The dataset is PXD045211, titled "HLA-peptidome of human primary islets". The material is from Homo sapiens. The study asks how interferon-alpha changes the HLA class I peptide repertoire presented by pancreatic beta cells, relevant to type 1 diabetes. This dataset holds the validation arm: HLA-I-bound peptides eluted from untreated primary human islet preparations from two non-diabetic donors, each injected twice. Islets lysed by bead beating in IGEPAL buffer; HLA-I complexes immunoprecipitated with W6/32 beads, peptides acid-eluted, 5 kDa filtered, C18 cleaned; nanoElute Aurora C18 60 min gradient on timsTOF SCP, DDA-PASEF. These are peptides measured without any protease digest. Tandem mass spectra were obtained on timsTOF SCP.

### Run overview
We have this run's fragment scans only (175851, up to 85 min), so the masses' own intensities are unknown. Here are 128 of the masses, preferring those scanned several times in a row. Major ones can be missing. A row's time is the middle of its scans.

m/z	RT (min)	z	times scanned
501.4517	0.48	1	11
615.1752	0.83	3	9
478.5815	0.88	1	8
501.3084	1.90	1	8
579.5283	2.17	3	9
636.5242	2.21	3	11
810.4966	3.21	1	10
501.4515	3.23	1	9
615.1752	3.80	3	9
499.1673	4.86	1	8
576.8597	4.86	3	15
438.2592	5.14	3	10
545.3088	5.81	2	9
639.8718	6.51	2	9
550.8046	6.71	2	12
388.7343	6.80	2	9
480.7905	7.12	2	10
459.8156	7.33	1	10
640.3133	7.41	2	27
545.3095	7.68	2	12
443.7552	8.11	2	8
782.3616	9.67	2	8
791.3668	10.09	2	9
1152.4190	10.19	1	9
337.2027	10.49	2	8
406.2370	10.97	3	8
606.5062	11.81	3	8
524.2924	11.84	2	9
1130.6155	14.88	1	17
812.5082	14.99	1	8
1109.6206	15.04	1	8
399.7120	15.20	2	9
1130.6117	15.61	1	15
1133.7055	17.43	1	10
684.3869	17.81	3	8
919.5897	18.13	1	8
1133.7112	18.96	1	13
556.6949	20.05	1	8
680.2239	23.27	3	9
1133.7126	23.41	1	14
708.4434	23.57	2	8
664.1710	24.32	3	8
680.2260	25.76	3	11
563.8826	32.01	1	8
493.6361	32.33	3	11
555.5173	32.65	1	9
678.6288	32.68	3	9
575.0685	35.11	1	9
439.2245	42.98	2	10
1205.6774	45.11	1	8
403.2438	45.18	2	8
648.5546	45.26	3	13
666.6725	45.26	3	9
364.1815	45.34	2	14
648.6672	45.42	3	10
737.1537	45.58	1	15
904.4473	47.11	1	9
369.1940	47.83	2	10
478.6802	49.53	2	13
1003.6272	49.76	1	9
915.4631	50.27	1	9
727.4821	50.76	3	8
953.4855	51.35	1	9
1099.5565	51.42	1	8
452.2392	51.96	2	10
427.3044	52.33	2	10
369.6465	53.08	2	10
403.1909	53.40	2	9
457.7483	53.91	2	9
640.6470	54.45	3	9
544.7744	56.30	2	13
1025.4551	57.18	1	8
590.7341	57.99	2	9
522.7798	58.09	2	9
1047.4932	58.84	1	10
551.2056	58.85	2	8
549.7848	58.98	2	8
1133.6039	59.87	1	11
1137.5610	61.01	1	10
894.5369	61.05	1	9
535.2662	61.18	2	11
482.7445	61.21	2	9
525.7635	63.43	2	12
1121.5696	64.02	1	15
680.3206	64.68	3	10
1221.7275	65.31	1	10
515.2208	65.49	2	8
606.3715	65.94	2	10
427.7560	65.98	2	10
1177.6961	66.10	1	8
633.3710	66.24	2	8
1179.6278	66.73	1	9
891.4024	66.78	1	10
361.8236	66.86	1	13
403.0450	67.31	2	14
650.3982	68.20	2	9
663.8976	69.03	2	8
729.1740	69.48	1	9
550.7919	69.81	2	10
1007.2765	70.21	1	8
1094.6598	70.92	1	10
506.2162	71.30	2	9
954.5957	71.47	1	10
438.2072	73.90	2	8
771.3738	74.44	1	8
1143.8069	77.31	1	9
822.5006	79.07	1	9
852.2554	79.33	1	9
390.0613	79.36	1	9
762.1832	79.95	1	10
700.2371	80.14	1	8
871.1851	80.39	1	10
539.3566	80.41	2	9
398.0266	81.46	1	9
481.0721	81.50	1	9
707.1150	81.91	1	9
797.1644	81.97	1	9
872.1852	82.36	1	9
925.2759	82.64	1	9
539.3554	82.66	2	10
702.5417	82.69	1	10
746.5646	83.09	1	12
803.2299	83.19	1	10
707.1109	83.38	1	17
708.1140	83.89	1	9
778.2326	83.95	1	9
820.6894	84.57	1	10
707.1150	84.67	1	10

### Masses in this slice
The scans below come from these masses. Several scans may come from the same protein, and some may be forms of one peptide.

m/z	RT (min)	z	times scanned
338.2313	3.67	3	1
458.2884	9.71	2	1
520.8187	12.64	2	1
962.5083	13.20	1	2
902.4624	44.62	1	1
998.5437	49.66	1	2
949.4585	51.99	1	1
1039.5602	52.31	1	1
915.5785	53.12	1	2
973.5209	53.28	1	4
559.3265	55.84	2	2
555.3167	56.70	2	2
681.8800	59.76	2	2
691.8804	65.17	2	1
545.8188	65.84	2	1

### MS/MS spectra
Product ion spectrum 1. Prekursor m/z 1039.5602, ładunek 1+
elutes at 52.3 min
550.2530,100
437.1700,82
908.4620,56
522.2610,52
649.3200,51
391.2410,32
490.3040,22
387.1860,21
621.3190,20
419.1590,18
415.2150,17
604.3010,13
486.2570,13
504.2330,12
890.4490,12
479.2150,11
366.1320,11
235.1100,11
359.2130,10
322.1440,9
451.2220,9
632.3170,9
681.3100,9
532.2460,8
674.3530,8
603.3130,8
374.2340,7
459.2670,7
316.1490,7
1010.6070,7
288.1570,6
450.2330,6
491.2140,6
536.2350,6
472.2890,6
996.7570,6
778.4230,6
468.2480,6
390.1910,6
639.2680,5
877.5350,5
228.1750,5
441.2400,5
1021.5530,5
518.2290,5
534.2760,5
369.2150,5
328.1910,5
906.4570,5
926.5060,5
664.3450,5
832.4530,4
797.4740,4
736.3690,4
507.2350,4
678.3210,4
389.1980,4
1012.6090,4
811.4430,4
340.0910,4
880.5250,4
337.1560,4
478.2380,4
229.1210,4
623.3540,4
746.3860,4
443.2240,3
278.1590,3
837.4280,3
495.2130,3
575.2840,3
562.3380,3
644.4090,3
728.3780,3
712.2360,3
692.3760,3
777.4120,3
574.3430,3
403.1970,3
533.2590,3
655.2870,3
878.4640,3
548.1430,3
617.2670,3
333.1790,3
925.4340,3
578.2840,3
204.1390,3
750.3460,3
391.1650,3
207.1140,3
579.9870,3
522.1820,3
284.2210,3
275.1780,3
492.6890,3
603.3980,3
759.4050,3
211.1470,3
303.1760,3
Suggested sequence: AYSDIVKMI [85%] or GYTDIVKML [10%]
Different peptides fit this precursor.
Source protein: Serine/threonine-protein phosphatase 2A 56 kDa regulatory subunit alpha isoform (PPP2R5A, Q15172)
Annotated peaks (first sequence):
a2	207.1140
int(VK)	228.1750
int(DI)	229.1210
b2	235.1100
int(SDI)	316.1490
b3	322.1440
int(DIV)	328.1910
int(VKM)	359.2130
int(YSD)	366.1320
y3	391.2410
b4-18	419.1590
b4	437.1700
int(YSDI)	479.2150
y4	490.3040
a5	522.2610
b5-18	532.2460
b5	550.2530
y5	603.3980
b6	649.3200
b7-18	759.4050
b7	777.4120
b8-18	890.4490
b8	908.4620
precursor-18	1021.5530

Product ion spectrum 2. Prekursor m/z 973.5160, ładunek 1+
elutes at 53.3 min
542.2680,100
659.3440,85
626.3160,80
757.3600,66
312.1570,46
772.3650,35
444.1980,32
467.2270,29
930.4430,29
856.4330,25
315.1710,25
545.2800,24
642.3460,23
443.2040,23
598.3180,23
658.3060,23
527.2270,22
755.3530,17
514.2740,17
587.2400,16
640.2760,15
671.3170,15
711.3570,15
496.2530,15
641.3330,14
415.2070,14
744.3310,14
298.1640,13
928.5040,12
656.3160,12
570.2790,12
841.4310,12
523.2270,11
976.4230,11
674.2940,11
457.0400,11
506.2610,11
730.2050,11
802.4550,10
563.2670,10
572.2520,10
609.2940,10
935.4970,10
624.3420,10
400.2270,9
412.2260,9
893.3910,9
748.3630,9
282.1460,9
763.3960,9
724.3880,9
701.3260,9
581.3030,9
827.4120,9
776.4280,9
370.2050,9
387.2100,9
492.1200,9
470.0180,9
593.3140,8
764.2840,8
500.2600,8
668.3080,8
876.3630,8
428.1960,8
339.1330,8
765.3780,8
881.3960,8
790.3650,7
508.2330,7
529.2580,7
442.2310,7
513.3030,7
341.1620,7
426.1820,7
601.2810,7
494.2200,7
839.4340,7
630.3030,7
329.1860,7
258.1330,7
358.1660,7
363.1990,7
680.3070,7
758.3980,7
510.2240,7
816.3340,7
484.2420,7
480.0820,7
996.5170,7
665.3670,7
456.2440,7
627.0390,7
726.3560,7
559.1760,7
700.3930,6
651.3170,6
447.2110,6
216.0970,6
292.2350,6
Suggested sequence: SQVPDVMVV [99%]
Source protein: LIM domain-binding protein 1 (LDB1, Q86U70) (or a close relative)
Annotated peaks:
b2	216.0970
int(VPD)	312.1570
b3	315.1710
b4	412.2260
int(PDVM)	443.2040
b5-17	510.2240
b5	527.2270
int(PDVMV)	542.2680
a6	598.3180
b6-17	609.2940
b6	626.3160
y6-18	641.3330
y6	659.3440
b7	757.3600
y7	758.3980
b8	856.4330

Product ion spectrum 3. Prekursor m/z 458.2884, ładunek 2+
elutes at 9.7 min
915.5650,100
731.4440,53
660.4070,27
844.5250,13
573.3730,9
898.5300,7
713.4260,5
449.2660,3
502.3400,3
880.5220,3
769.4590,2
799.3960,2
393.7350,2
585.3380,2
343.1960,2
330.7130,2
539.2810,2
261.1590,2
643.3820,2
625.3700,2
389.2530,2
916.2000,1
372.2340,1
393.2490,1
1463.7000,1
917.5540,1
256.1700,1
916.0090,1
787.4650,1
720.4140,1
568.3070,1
Suggested sequence: ALASALKNK [99%]
Source protein: Guanine nucleotide-binding protein-like 3-like protein (GNL3L, Q9NVN8)
Annotated peaks:
b3	256.1700
y2	261.1590
y6^2	330.7130
b4	343.1960
y3-17	372.2340
y3	389.2530
y4	502.3400
y5	573.3730
y6-17	643.3820
y6	660.4070
y7-18	713.4260
y7	731.4440
b8	769.4590
y8	844.5250
precursor	915.5650

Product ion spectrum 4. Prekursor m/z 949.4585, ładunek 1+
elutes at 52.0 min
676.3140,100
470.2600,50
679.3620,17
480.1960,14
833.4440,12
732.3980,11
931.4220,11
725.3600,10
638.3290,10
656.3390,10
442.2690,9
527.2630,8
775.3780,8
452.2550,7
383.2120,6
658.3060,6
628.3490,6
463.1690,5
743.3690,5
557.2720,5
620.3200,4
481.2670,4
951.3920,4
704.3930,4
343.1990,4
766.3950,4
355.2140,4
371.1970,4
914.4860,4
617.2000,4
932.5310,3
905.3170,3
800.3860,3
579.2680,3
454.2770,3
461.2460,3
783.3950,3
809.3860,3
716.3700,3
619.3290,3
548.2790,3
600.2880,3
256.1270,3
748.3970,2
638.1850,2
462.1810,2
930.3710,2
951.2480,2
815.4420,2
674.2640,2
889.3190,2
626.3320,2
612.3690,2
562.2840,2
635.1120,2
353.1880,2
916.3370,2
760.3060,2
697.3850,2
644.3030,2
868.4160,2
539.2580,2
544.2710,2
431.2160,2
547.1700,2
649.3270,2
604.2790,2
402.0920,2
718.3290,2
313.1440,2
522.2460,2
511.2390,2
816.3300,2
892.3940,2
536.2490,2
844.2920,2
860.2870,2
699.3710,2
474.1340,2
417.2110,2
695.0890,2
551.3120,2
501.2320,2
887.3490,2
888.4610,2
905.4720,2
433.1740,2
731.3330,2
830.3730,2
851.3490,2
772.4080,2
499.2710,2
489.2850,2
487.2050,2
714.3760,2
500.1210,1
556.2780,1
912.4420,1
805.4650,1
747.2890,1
Suggested sequence: SSVPVWSGM [99%]
Source protein: L-lactate dehydrogenase A chain (LDHA, P00338)
Annotated peaks:
a4	343.1990
b4-18	353.1880
b4	371.1970
int(PVW)	383.2120
a5	442.2690
b5-18	452.2550
y4-18	462.1810
b5	470.2600
y4	480.1960
int(PVWSG)	527.2630
y5	579.2680
a6	628.3490
b6-18	638.3290
b6	656.3390
y6-18	658.3060
y6	676.3140
b7-18	725.3600
b7	743.3690
a8	772.4080
y7	775.3780
b8	800.3860
precursor-18	931.4220

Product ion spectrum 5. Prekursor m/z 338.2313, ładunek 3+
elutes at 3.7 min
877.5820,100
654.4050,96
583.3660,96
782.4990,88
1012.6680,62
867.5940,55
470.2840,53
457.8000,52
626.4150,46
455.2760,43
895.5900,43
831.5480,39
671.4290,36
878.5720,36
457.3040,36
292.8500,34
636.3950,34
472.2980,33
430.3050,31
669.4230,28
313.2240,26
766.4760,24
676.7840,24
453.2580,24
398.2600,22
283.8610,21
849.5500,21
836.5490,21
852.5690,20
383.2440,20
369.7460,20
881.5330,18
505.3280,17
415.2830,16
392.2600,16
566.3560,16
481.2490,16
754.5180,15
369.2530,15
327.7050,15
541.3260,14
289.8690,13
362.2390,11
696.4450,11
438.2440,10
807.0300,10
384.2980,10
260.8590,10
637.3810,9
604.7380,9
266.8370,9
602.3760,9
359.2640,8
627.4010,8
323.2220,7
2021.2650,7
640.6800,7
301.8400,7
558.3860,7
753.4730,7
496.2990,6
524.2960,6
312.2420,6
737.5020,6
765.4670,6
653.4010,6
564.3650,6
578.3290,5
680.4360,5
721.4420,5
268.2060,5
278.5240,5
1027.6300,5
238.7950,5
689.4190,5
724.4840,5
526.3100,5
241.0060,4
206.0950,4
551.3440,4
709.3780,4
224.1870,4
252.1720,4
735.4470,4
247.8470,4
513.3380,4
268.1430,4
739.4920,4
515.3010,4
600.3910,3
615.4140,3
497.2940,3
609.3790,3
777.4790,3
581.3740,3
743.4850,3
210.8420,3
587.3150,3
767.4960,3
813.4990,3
Suggested sequence: IRQGKAKLV [99%]
Source protein: Large ribosomal subunit protein eL30 (RPL30, P62888)
Annotated peaks:
b2-18	252.1720
int(AKL)	313.2240
b6^2	327.7050
y3	359.2640
b7-17^2	383.2440
b3	398.2600
y4	430.3050
b4-17	438.2440
b4	455.2760
int(RQGK)	470.2840
y5	558.3860
b5-17	566.3560
b5	583.3660
y6	615.4140
a6	626.4150
b6-18	636.3950
b6-17	637.3810
b6	654.4050
y7	743.4850
b7-17	765.4670
b7	782.4990
a8	867.5940
b8-18	877.5820
b8-17	878.5720
b8	895.5900
precursor	1012.6680

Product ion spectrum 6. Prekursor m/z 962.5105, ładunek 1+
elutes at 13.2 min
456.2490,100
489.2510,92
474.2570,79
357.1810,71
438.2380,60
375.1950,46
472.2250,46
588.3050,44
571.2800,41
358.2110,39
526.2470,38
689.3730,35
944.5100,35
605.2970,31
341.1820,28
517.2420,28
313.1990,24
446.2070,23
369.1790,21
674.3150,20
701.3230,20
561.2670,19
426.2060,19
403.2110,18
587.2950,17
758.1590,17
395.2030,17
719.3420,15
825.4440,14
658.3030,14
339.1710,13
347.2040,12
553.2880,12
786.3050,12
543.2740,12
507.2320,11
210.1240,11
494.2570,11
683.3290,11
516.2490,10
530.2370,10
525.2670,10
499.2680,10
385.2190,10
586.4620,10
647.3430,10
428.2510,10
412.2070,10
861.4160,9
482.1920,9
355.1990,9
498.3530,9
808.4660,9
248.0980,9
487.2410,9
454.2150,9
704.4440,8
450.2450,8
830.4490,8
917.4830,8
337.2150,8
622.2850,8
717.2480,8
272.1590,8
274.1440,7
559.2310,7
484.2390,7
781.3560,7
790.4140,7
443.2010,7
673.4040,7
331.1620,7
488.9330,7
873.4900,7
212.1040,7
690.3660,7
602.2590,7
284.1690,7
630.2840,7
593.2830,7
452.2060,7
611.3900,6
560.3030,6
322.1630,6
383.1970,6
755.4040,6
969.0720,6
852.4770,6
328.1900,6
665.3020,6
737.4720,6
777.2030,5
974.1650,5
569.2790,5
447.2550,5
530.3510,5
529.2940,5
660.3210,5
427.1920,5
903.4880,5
Suggested sequence: ATTTVMNPK [99%]
Source protein: Integrin beta-2 (ITGB2, P05107)
Annotated peaks:
int(NP)	212.1040
b3	274.1440
b4-18	357.1810
y3	358.2110
b4	375.1950
int(TVMN)	446.2070
b5-18	456.2490
y4-17	472.2250
b5	474.2570
y4	489.2510
b6-18	587.2950
b6	605.2970
y6	689.3730
y6 M+1	690.3660
b7-18	701.3230
b7	719.3420
y7	790.4140

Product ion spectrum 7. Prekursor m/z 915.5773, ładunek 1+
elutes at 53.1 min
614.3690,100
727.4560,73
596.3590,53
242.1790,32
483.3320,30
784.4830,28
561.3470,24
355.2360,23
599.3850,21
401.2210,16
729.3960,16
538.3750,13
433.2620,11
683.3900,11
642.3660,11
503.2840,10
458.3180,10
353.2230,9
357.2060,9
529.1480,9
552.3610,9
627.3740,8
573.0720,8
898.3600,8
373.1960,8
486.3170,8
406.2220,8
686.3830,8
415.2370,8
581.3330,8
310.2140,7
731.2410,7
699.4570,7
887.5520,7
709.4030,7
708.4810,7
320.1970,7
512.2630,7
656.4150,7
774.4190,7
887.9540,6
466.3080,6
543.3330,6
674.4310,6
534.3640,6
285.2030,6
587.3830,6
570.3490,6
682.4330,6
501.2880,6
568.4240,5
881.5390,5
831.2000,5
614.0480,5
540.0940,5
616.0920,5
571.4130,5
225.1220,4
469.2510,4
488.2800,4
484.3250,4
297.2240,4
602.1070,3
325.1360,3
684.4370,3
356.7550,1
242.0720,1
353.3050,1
Suggested sequence: LQLKMIGI [99%]
Source protein: T-complex protein 1 subunit eta (CCT7, Q99832)
Annotated peaks:
b3	355.2360
y4-18	415.2370
b4-17	466.3080
b4	483.3320
int(LKMI)	486.3170
int(QLKM)	501.2880
y5	561.3470
b5-18	596.3590
b5	614.3690
y6	674.4310
a6	699.4570
b6	727.4560
b7	784.4830

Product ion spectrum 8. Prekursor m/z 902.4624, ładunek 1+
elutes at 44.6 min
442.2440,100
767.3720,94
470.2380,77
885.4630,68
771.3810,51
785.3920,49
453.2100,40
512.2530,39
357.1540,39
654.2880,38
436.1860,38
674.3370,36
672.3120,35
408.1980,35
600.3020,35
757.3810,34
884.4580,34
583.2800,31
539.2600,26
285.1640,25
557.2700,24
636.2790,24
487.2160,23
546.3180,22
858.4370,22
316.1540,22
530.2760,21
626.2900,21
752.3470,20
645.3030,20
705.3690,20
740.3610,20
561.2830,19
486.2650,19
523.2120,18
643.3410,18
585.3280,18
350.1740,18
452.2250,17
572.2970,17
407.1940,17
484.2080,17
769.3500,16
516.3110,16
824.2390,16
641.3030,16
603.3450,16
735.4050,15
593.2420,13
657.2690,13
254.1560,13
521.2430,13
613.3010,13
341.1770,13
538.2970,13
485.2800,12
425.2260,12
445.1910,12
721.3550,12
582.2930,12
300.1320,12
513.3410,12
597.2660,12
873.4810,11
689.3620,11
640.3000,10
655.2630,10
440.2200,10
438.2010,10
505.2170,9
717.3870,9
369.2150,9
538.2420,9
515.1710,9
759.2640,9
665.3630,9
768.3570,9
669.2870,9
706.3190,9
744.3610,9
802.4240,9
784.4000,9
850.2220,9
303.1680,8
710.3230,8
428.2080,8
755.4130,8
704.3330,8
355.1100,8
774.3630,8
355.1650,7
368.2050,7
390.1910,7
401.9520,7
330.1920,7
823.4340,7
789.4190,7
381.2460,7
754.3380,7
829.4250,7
Suggested sequence: GQNGISDLV [98%]
Source protein: L-lactate dehydrogenase A chain (LDHA, P00338)
Annotated peaks:
b3	300.1320
int(ISD)	316.1540
b4	357.1540
a5	442.2440
b5-18	452.2250
b5-17	453.2100
b5	470.2380
b6-18	539.2600
y5	546.3180
b6	557.2700
y6-18	585.3280
y6	603.3450
b7-18	654.2880
b7-17	655.2630
b7	672.3120
y7	717.3870
a8	757.3810
b8-18	767.3720
b8-17	768.3570
b8	785.3920
precursor-18	884.4580
precursor-17	885.4630

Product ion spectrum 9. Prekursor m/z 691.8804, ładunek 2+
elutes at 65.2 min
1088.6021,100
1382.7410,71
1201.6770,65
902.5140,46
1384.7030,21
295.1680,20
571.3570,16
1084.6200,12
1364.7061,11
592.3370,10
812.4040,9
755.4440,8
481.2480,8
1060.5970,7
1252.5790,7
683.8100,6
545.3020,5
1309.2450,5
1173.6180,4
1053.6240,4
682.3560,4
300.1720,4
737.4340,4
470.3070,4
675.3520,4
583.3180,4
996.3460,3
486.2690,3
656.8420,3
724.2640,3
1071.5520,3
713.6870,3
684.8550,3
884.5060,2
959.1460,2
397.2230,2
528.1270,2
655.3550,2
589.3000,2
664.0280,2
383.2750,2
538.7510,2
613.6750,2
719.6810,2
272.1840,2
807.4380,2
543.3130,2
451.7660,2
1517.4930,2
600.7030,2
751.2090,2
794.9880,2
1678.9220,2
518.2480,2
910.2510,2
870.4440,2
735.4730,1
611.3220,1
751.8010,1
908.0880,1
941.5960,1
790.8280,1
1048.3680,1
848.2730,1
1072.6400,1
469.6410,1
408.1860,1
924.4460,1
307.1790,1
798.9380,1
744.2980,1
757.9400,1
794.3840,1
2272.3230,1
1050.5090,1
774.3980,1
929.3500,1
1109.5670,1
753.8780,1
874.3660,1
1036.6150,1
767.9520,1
Suggested sequence: RLLSTPSFWLY [99%]
Source protein: Neogenin (NEO1, Q92859)
Annotated peaks:
y2	295.1680
int(WL)	300.1720
b3	383.2750
b8^2	451.7660
b4	470.3070
y3	481.2480
int(PSFW)	518.2480
b5	571.3570
b10-18^2	592.3370
b7-18	737.4340
b7	755.4440
y6-18	794.3840
y6	812.4040
b8-18	884.5060
b8	902.5140
a9	1060.5970
b9-17	1071.5520
b9	1088.6021
b10	1201.6770
precursor	1382.7410

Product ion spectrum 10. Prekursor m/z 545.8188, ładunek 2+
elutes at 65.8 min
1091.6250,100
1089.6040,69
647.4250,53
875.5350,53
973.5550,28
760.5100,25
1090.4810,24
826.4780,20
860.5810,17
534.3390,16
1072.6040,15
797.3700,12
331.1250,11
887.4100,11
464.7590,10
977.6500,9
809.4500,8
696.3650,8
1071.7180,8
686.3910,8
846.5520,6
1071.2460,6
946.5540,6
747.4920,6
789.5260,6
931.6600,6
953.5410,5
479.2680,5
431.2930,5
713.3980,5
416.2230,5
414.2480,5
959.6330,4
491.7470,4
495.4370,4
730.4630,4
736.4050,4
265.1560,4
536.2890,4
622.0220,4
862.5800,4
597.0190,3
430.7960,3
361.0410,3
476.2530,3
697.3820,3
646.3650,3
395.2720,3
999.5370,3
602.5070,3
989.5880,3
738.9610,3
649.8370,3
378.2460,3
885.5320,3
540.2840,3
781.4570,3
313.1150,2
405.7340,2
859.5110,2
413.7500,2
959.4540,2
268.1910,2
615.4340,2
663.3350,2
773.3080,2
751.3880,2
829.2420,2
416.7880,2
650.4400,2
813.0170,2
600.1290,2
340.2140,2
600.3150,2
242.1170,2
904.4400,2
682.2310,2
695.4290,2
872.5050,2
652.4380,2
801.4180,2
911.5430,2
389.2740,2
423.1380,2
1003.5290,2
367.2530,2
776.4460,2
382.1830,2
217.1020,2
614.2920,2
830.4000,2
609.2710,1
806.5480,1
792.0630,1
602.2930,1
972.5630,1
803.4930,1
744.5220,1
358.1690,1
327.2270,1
Suggested sequence: TNDILRLFV [99%]
Source protein: Very long-chain specific acyl-CoA dehydrogenase, mitochondrial (ACADVL, P49748)
Annotated peaks:
y2	265.1560
b3-18	313.1150
b3	331.1250
y3	378.2460
b7^2	413.7500
y4	534.3390
y5	647.4250
b6-17	696.3650
b6	713.3980
y6	760.5100
b7-17	809.4500
b7	826.4780
y7	875.5350
y8-17	972.5630
b8	973.5550
y8	989.5880

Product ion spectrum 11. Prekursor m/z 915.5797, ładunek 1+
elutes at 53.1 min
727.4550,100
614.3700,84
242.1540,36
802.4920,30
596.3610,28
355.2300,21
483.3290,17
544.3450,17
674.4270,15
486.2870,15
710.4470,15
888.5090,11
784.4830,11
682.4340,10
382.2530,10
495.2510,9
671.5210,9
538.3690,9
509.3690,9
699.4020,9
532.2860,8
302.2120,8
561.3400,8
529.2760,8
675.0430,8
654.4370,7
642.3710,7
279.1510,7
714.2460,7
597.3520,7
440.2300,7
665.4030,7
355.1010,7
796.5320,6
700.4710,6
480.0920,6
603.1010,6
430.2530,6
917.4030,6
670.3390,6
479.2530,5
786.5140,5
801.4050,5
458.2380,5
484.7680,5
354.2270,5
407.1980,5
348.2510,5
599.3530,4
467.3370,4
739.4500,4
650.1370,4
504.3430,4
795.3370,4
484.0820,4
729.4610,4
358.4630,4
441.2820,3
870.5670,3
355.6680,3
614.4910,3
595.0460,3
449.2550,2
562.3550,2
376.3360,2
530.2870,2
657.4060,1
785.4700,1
Same precursor as scan 7 and at about the same time. Shared peaks include scan 7's b3, b4, b5, b6, b7, y5 and y6.
Suggested sequence: LQLKMIGI [99%]
Source protein: T-complex protein 1 subunit eta (CCT7, Q99832)
Annotated peaks:
b2	242.1540
y3	302.2120
b3	355.2300
int(KMIG)	430.2530
b4	483.3290
y5	561.3400
b5-18	596.3610
b5-17	597.3520
b5	614.3700
y6-17	657.4060
y6	674.4270
b6-17	710.4470
b6	727.4550
b7	784.4830
y7-17	785.4700
y7	802.4920

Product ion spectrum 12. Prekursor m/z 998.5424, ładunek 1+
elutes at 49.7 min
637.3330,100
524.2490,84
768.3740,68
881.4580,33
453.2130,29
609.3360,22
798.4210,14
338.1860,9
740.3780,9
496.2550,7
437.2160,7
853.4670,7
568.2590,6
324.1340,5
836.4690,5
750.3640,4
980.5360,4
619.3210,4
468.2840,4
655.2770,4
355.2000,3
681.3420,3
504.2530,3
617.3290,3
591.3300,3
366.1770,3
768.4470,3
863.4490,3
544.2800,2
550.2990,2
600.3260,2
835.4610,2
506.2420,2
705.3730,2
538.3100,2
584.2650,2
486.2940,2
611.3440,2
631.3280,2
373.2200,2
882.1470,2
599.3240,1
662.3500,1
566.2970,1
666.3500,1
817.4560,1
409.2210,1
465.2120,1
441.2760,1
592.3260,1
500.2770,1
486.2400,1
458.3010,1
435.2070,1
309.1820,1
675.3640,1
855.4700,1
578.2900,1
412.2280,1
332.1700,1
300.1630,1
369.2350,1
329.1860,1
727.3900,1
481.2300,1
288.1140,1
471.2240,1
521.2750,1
Suggested sequence: SLHDAIMIV [99%]
Source protein: T-complex protein 1 subunit eta (CCT7, Q99832)
Annotated peaks:
int(HDA)	324.1340
b3	338.1860
int(LHD)	366.1770
int(LHDA)	437.2160
b4	453.2130
a5	496.2550
b5-18	506.2420
b5	524.2490
a6	609.3360
b6-18	619.3210
b6	637.3330
a7	740.3780
b7-18	750.3640
b7	768.3740
y7	798.4210
a8	853.4670
b8-18	863.4490
b8	881.4580
precursor-18	980.5360

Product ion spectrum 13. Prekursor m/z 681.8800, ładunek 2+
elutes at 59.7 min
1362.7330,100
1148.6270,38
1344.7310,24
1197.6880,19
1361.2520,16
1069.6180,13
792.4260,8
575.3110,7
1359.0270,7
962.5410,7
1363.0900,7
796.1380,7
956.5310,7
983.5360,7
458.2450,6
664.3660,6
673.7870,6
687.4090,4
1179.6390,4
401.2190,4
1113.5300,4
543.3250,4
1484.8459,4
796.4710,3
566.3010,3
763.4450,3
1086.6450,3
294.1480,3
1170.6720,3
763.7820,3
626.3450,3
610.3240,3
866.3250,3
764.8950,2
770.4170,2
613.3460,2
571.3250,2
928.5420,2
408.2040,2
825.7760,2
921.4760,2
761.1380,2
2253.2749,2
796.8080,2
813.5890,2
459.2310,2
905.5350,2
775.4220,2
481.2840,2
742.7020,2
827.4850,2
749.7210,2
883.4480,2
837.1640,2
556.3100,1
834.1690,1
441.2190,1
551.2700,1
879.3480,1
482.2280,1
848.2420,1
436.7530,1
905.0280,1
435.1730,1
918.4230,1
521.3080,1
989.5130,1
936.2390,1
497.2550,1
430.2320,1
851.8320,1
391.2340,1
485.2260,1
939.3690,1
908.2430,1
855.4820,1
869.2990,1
Suggested sequence: TLWGIQKELQF [99%]
Source protein: L-lactate dehydrogenase A chain (LDHA, P00338)
Annotated peaks:
y2	294.1480
b3	401.2190
b4	458.2450
y9-17^2	566.3010
b5	571.3250
y5	664.3660
y6-17	775.4220
y6	792.4260
b7	827.4850
y7	905.5350
a8	928.5420
b8	956.5310
y8	962.5410
b9	1069.6180
y9	1148.6270
b10-18	1179.6390
b10	1197.6880

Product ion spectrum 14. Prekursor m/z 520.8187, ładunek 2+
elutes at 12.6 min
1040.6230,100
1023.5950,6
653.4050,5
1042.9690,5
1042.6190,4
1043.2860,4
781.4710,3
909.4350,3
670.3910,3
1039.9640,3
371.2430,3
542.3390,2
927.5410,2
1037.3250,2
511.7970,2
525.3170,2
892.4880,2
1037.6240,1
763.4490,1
Suggested sequence: RTIPGKQQL [90%]
Source protein: T-complex protein 1 subunit eta (CCT7, Q99832)
Annotated peaks:
b3	371.2430
b5	525.3170
y6	670.3910
b7	781.4710
precursor	1040.6230

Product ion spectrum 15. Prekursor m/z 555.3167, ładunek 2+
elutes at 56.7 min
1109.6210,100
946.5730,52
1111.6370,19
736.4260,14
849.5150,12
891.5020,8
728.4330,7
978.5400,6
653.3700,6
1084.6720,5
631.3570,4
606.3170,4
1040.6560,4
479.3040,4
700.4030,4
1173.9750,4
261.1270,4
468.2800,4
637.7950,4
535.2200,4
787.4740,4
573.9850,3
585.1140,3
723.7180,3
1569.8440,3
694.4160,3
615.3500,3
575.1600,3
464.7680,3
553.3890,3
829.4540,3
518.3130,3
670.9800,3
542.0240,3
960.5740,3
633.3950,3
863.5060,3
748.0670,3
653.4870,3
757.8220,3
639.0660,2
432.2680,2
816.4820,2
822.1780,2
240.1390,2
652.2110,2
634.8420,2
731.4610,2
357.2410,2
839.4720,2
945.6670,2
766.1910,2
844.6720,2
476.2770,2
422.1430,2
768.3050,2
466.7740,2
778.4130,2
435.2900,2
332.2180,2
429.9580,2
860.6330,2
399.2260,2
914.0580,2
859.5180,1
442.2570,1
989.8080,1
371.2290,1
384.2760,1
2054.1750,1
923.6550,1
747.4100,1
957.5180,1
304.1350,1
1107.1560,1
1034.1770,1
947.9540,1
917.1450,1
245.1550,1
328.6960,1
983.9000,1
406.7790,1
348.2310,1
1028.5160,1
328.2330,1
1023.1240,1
Suggested sequence: YPIEKFISL [99%]
Source protein: Multiple PDZ domain protein (MPDZ, O75970)
Annotated peaks:
b2	261.1270
y3	332.2180
int(IEK)	371.2290
y8-18^2	464.7680
int(PIEK)	468.2800
y4	479.3040
int(PIEKF)	615.3500
b5	631.3570
int(PIEKFI)	728.4330
y6	736.4260
b6	778.4130
y7	849.5150
a7	863.5060
b7	891.5020
y8	946.5730
b8	978.5400
precursor	1109.6210

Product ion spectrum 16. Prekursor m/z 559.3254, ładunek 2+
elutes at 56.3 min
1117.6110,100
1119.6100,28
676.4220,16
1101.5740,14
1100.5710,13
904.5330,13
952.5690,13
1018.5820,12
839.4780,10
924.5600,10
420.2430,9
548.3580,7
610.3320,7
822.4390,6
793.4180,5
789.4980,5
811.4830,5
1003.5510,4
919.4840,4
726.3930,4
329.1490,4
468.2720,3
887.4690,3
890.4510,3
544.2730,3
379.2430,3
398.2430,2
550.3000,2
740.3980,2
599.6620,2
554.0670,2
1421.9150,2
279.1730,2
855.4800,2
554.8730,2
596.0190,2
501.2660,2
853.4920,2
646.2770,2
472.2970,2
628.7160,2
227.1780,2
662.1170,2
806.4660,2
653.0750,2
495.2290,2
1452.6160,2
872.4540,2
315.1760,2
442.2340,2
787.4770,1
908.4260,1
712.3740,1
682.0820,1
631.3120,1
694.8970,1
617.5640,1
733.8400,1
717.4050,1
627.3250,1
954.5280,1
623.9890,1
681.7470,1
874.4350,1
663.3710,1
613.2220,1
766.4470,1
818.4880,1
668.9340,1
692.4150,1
Suggested sequence: VNDIQRLLF [99%]
Source protein: F-box DNA helicase 1 (FBH1, Q8NFZ0)
Annotated peaks:
y2	279.1730
b3	329.1490
b7^2	420.2430
b4	442.2340
b8-17^2	468.2720
y4	548.3580
y5	676.4220
b6	726.3930
y6	789.4980
a7	811.4830
b7-17	822.4390
b7	839.4780
y7	904.5330
a8	924.5600
b8	952.5690
y8	1018.5820

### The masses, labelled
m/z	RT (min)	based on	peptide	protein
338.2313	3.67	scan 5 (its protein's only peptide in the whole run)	IRQGKAKLV	RPL30 (rests on one peptide)
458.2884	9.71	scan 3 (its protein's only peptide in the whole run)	ALASALKNK	GNL3L (rests on one peptide)
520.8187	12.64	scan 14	RTIPGKQQL	CCT7
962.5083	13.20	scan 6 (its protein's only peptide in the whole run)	ATTTVMNPK	ITGB2 (rests on one peptide)
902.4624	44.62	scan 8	GQNGISDLV	LDHA
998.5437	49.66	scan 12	SLHDAIMIV	CCT7
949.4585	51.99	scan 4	SSVPVWSGM	LDHA
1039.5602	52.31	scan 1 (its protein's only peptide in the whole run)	AYSDIVKMI	PPP2R5A (rests on one peptide)
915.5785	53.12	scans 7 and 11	LQLKMIGI	CCT7
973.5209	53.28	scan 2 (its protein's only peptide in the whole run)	SQVPDVMVV	LDB1 (or a close relative) (rests on one peptide)
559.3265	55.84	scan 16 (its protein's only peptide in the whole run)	VNDIQRLLF	FBH1 (rests on one peptide)
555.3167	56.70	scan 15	YPIEKFISL	MPDZ
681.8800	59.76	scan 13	TLWGIQKELQF	LDHA
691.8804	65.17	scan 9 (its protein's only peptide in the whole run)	RLLSTPSFWLY	NEO1 (rests on one peptide)
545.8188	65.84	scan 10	TNDILRLFV	ACADVL

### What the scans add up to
- Scans 4, 8 and 13: 3 peptides of L-lactate dehydrogenase A chain (LDHA, P00338). These scans cover residues 196-204, 296-304 and 322-332 of its 332 residues.
- Scans 7, 11, 12 and 14: 3 peptides of T-complex protein 1 subunit eta (CCT7, Q99832). These scans cover residues 190-197, 388-396 and 425-433 of its 543 residues.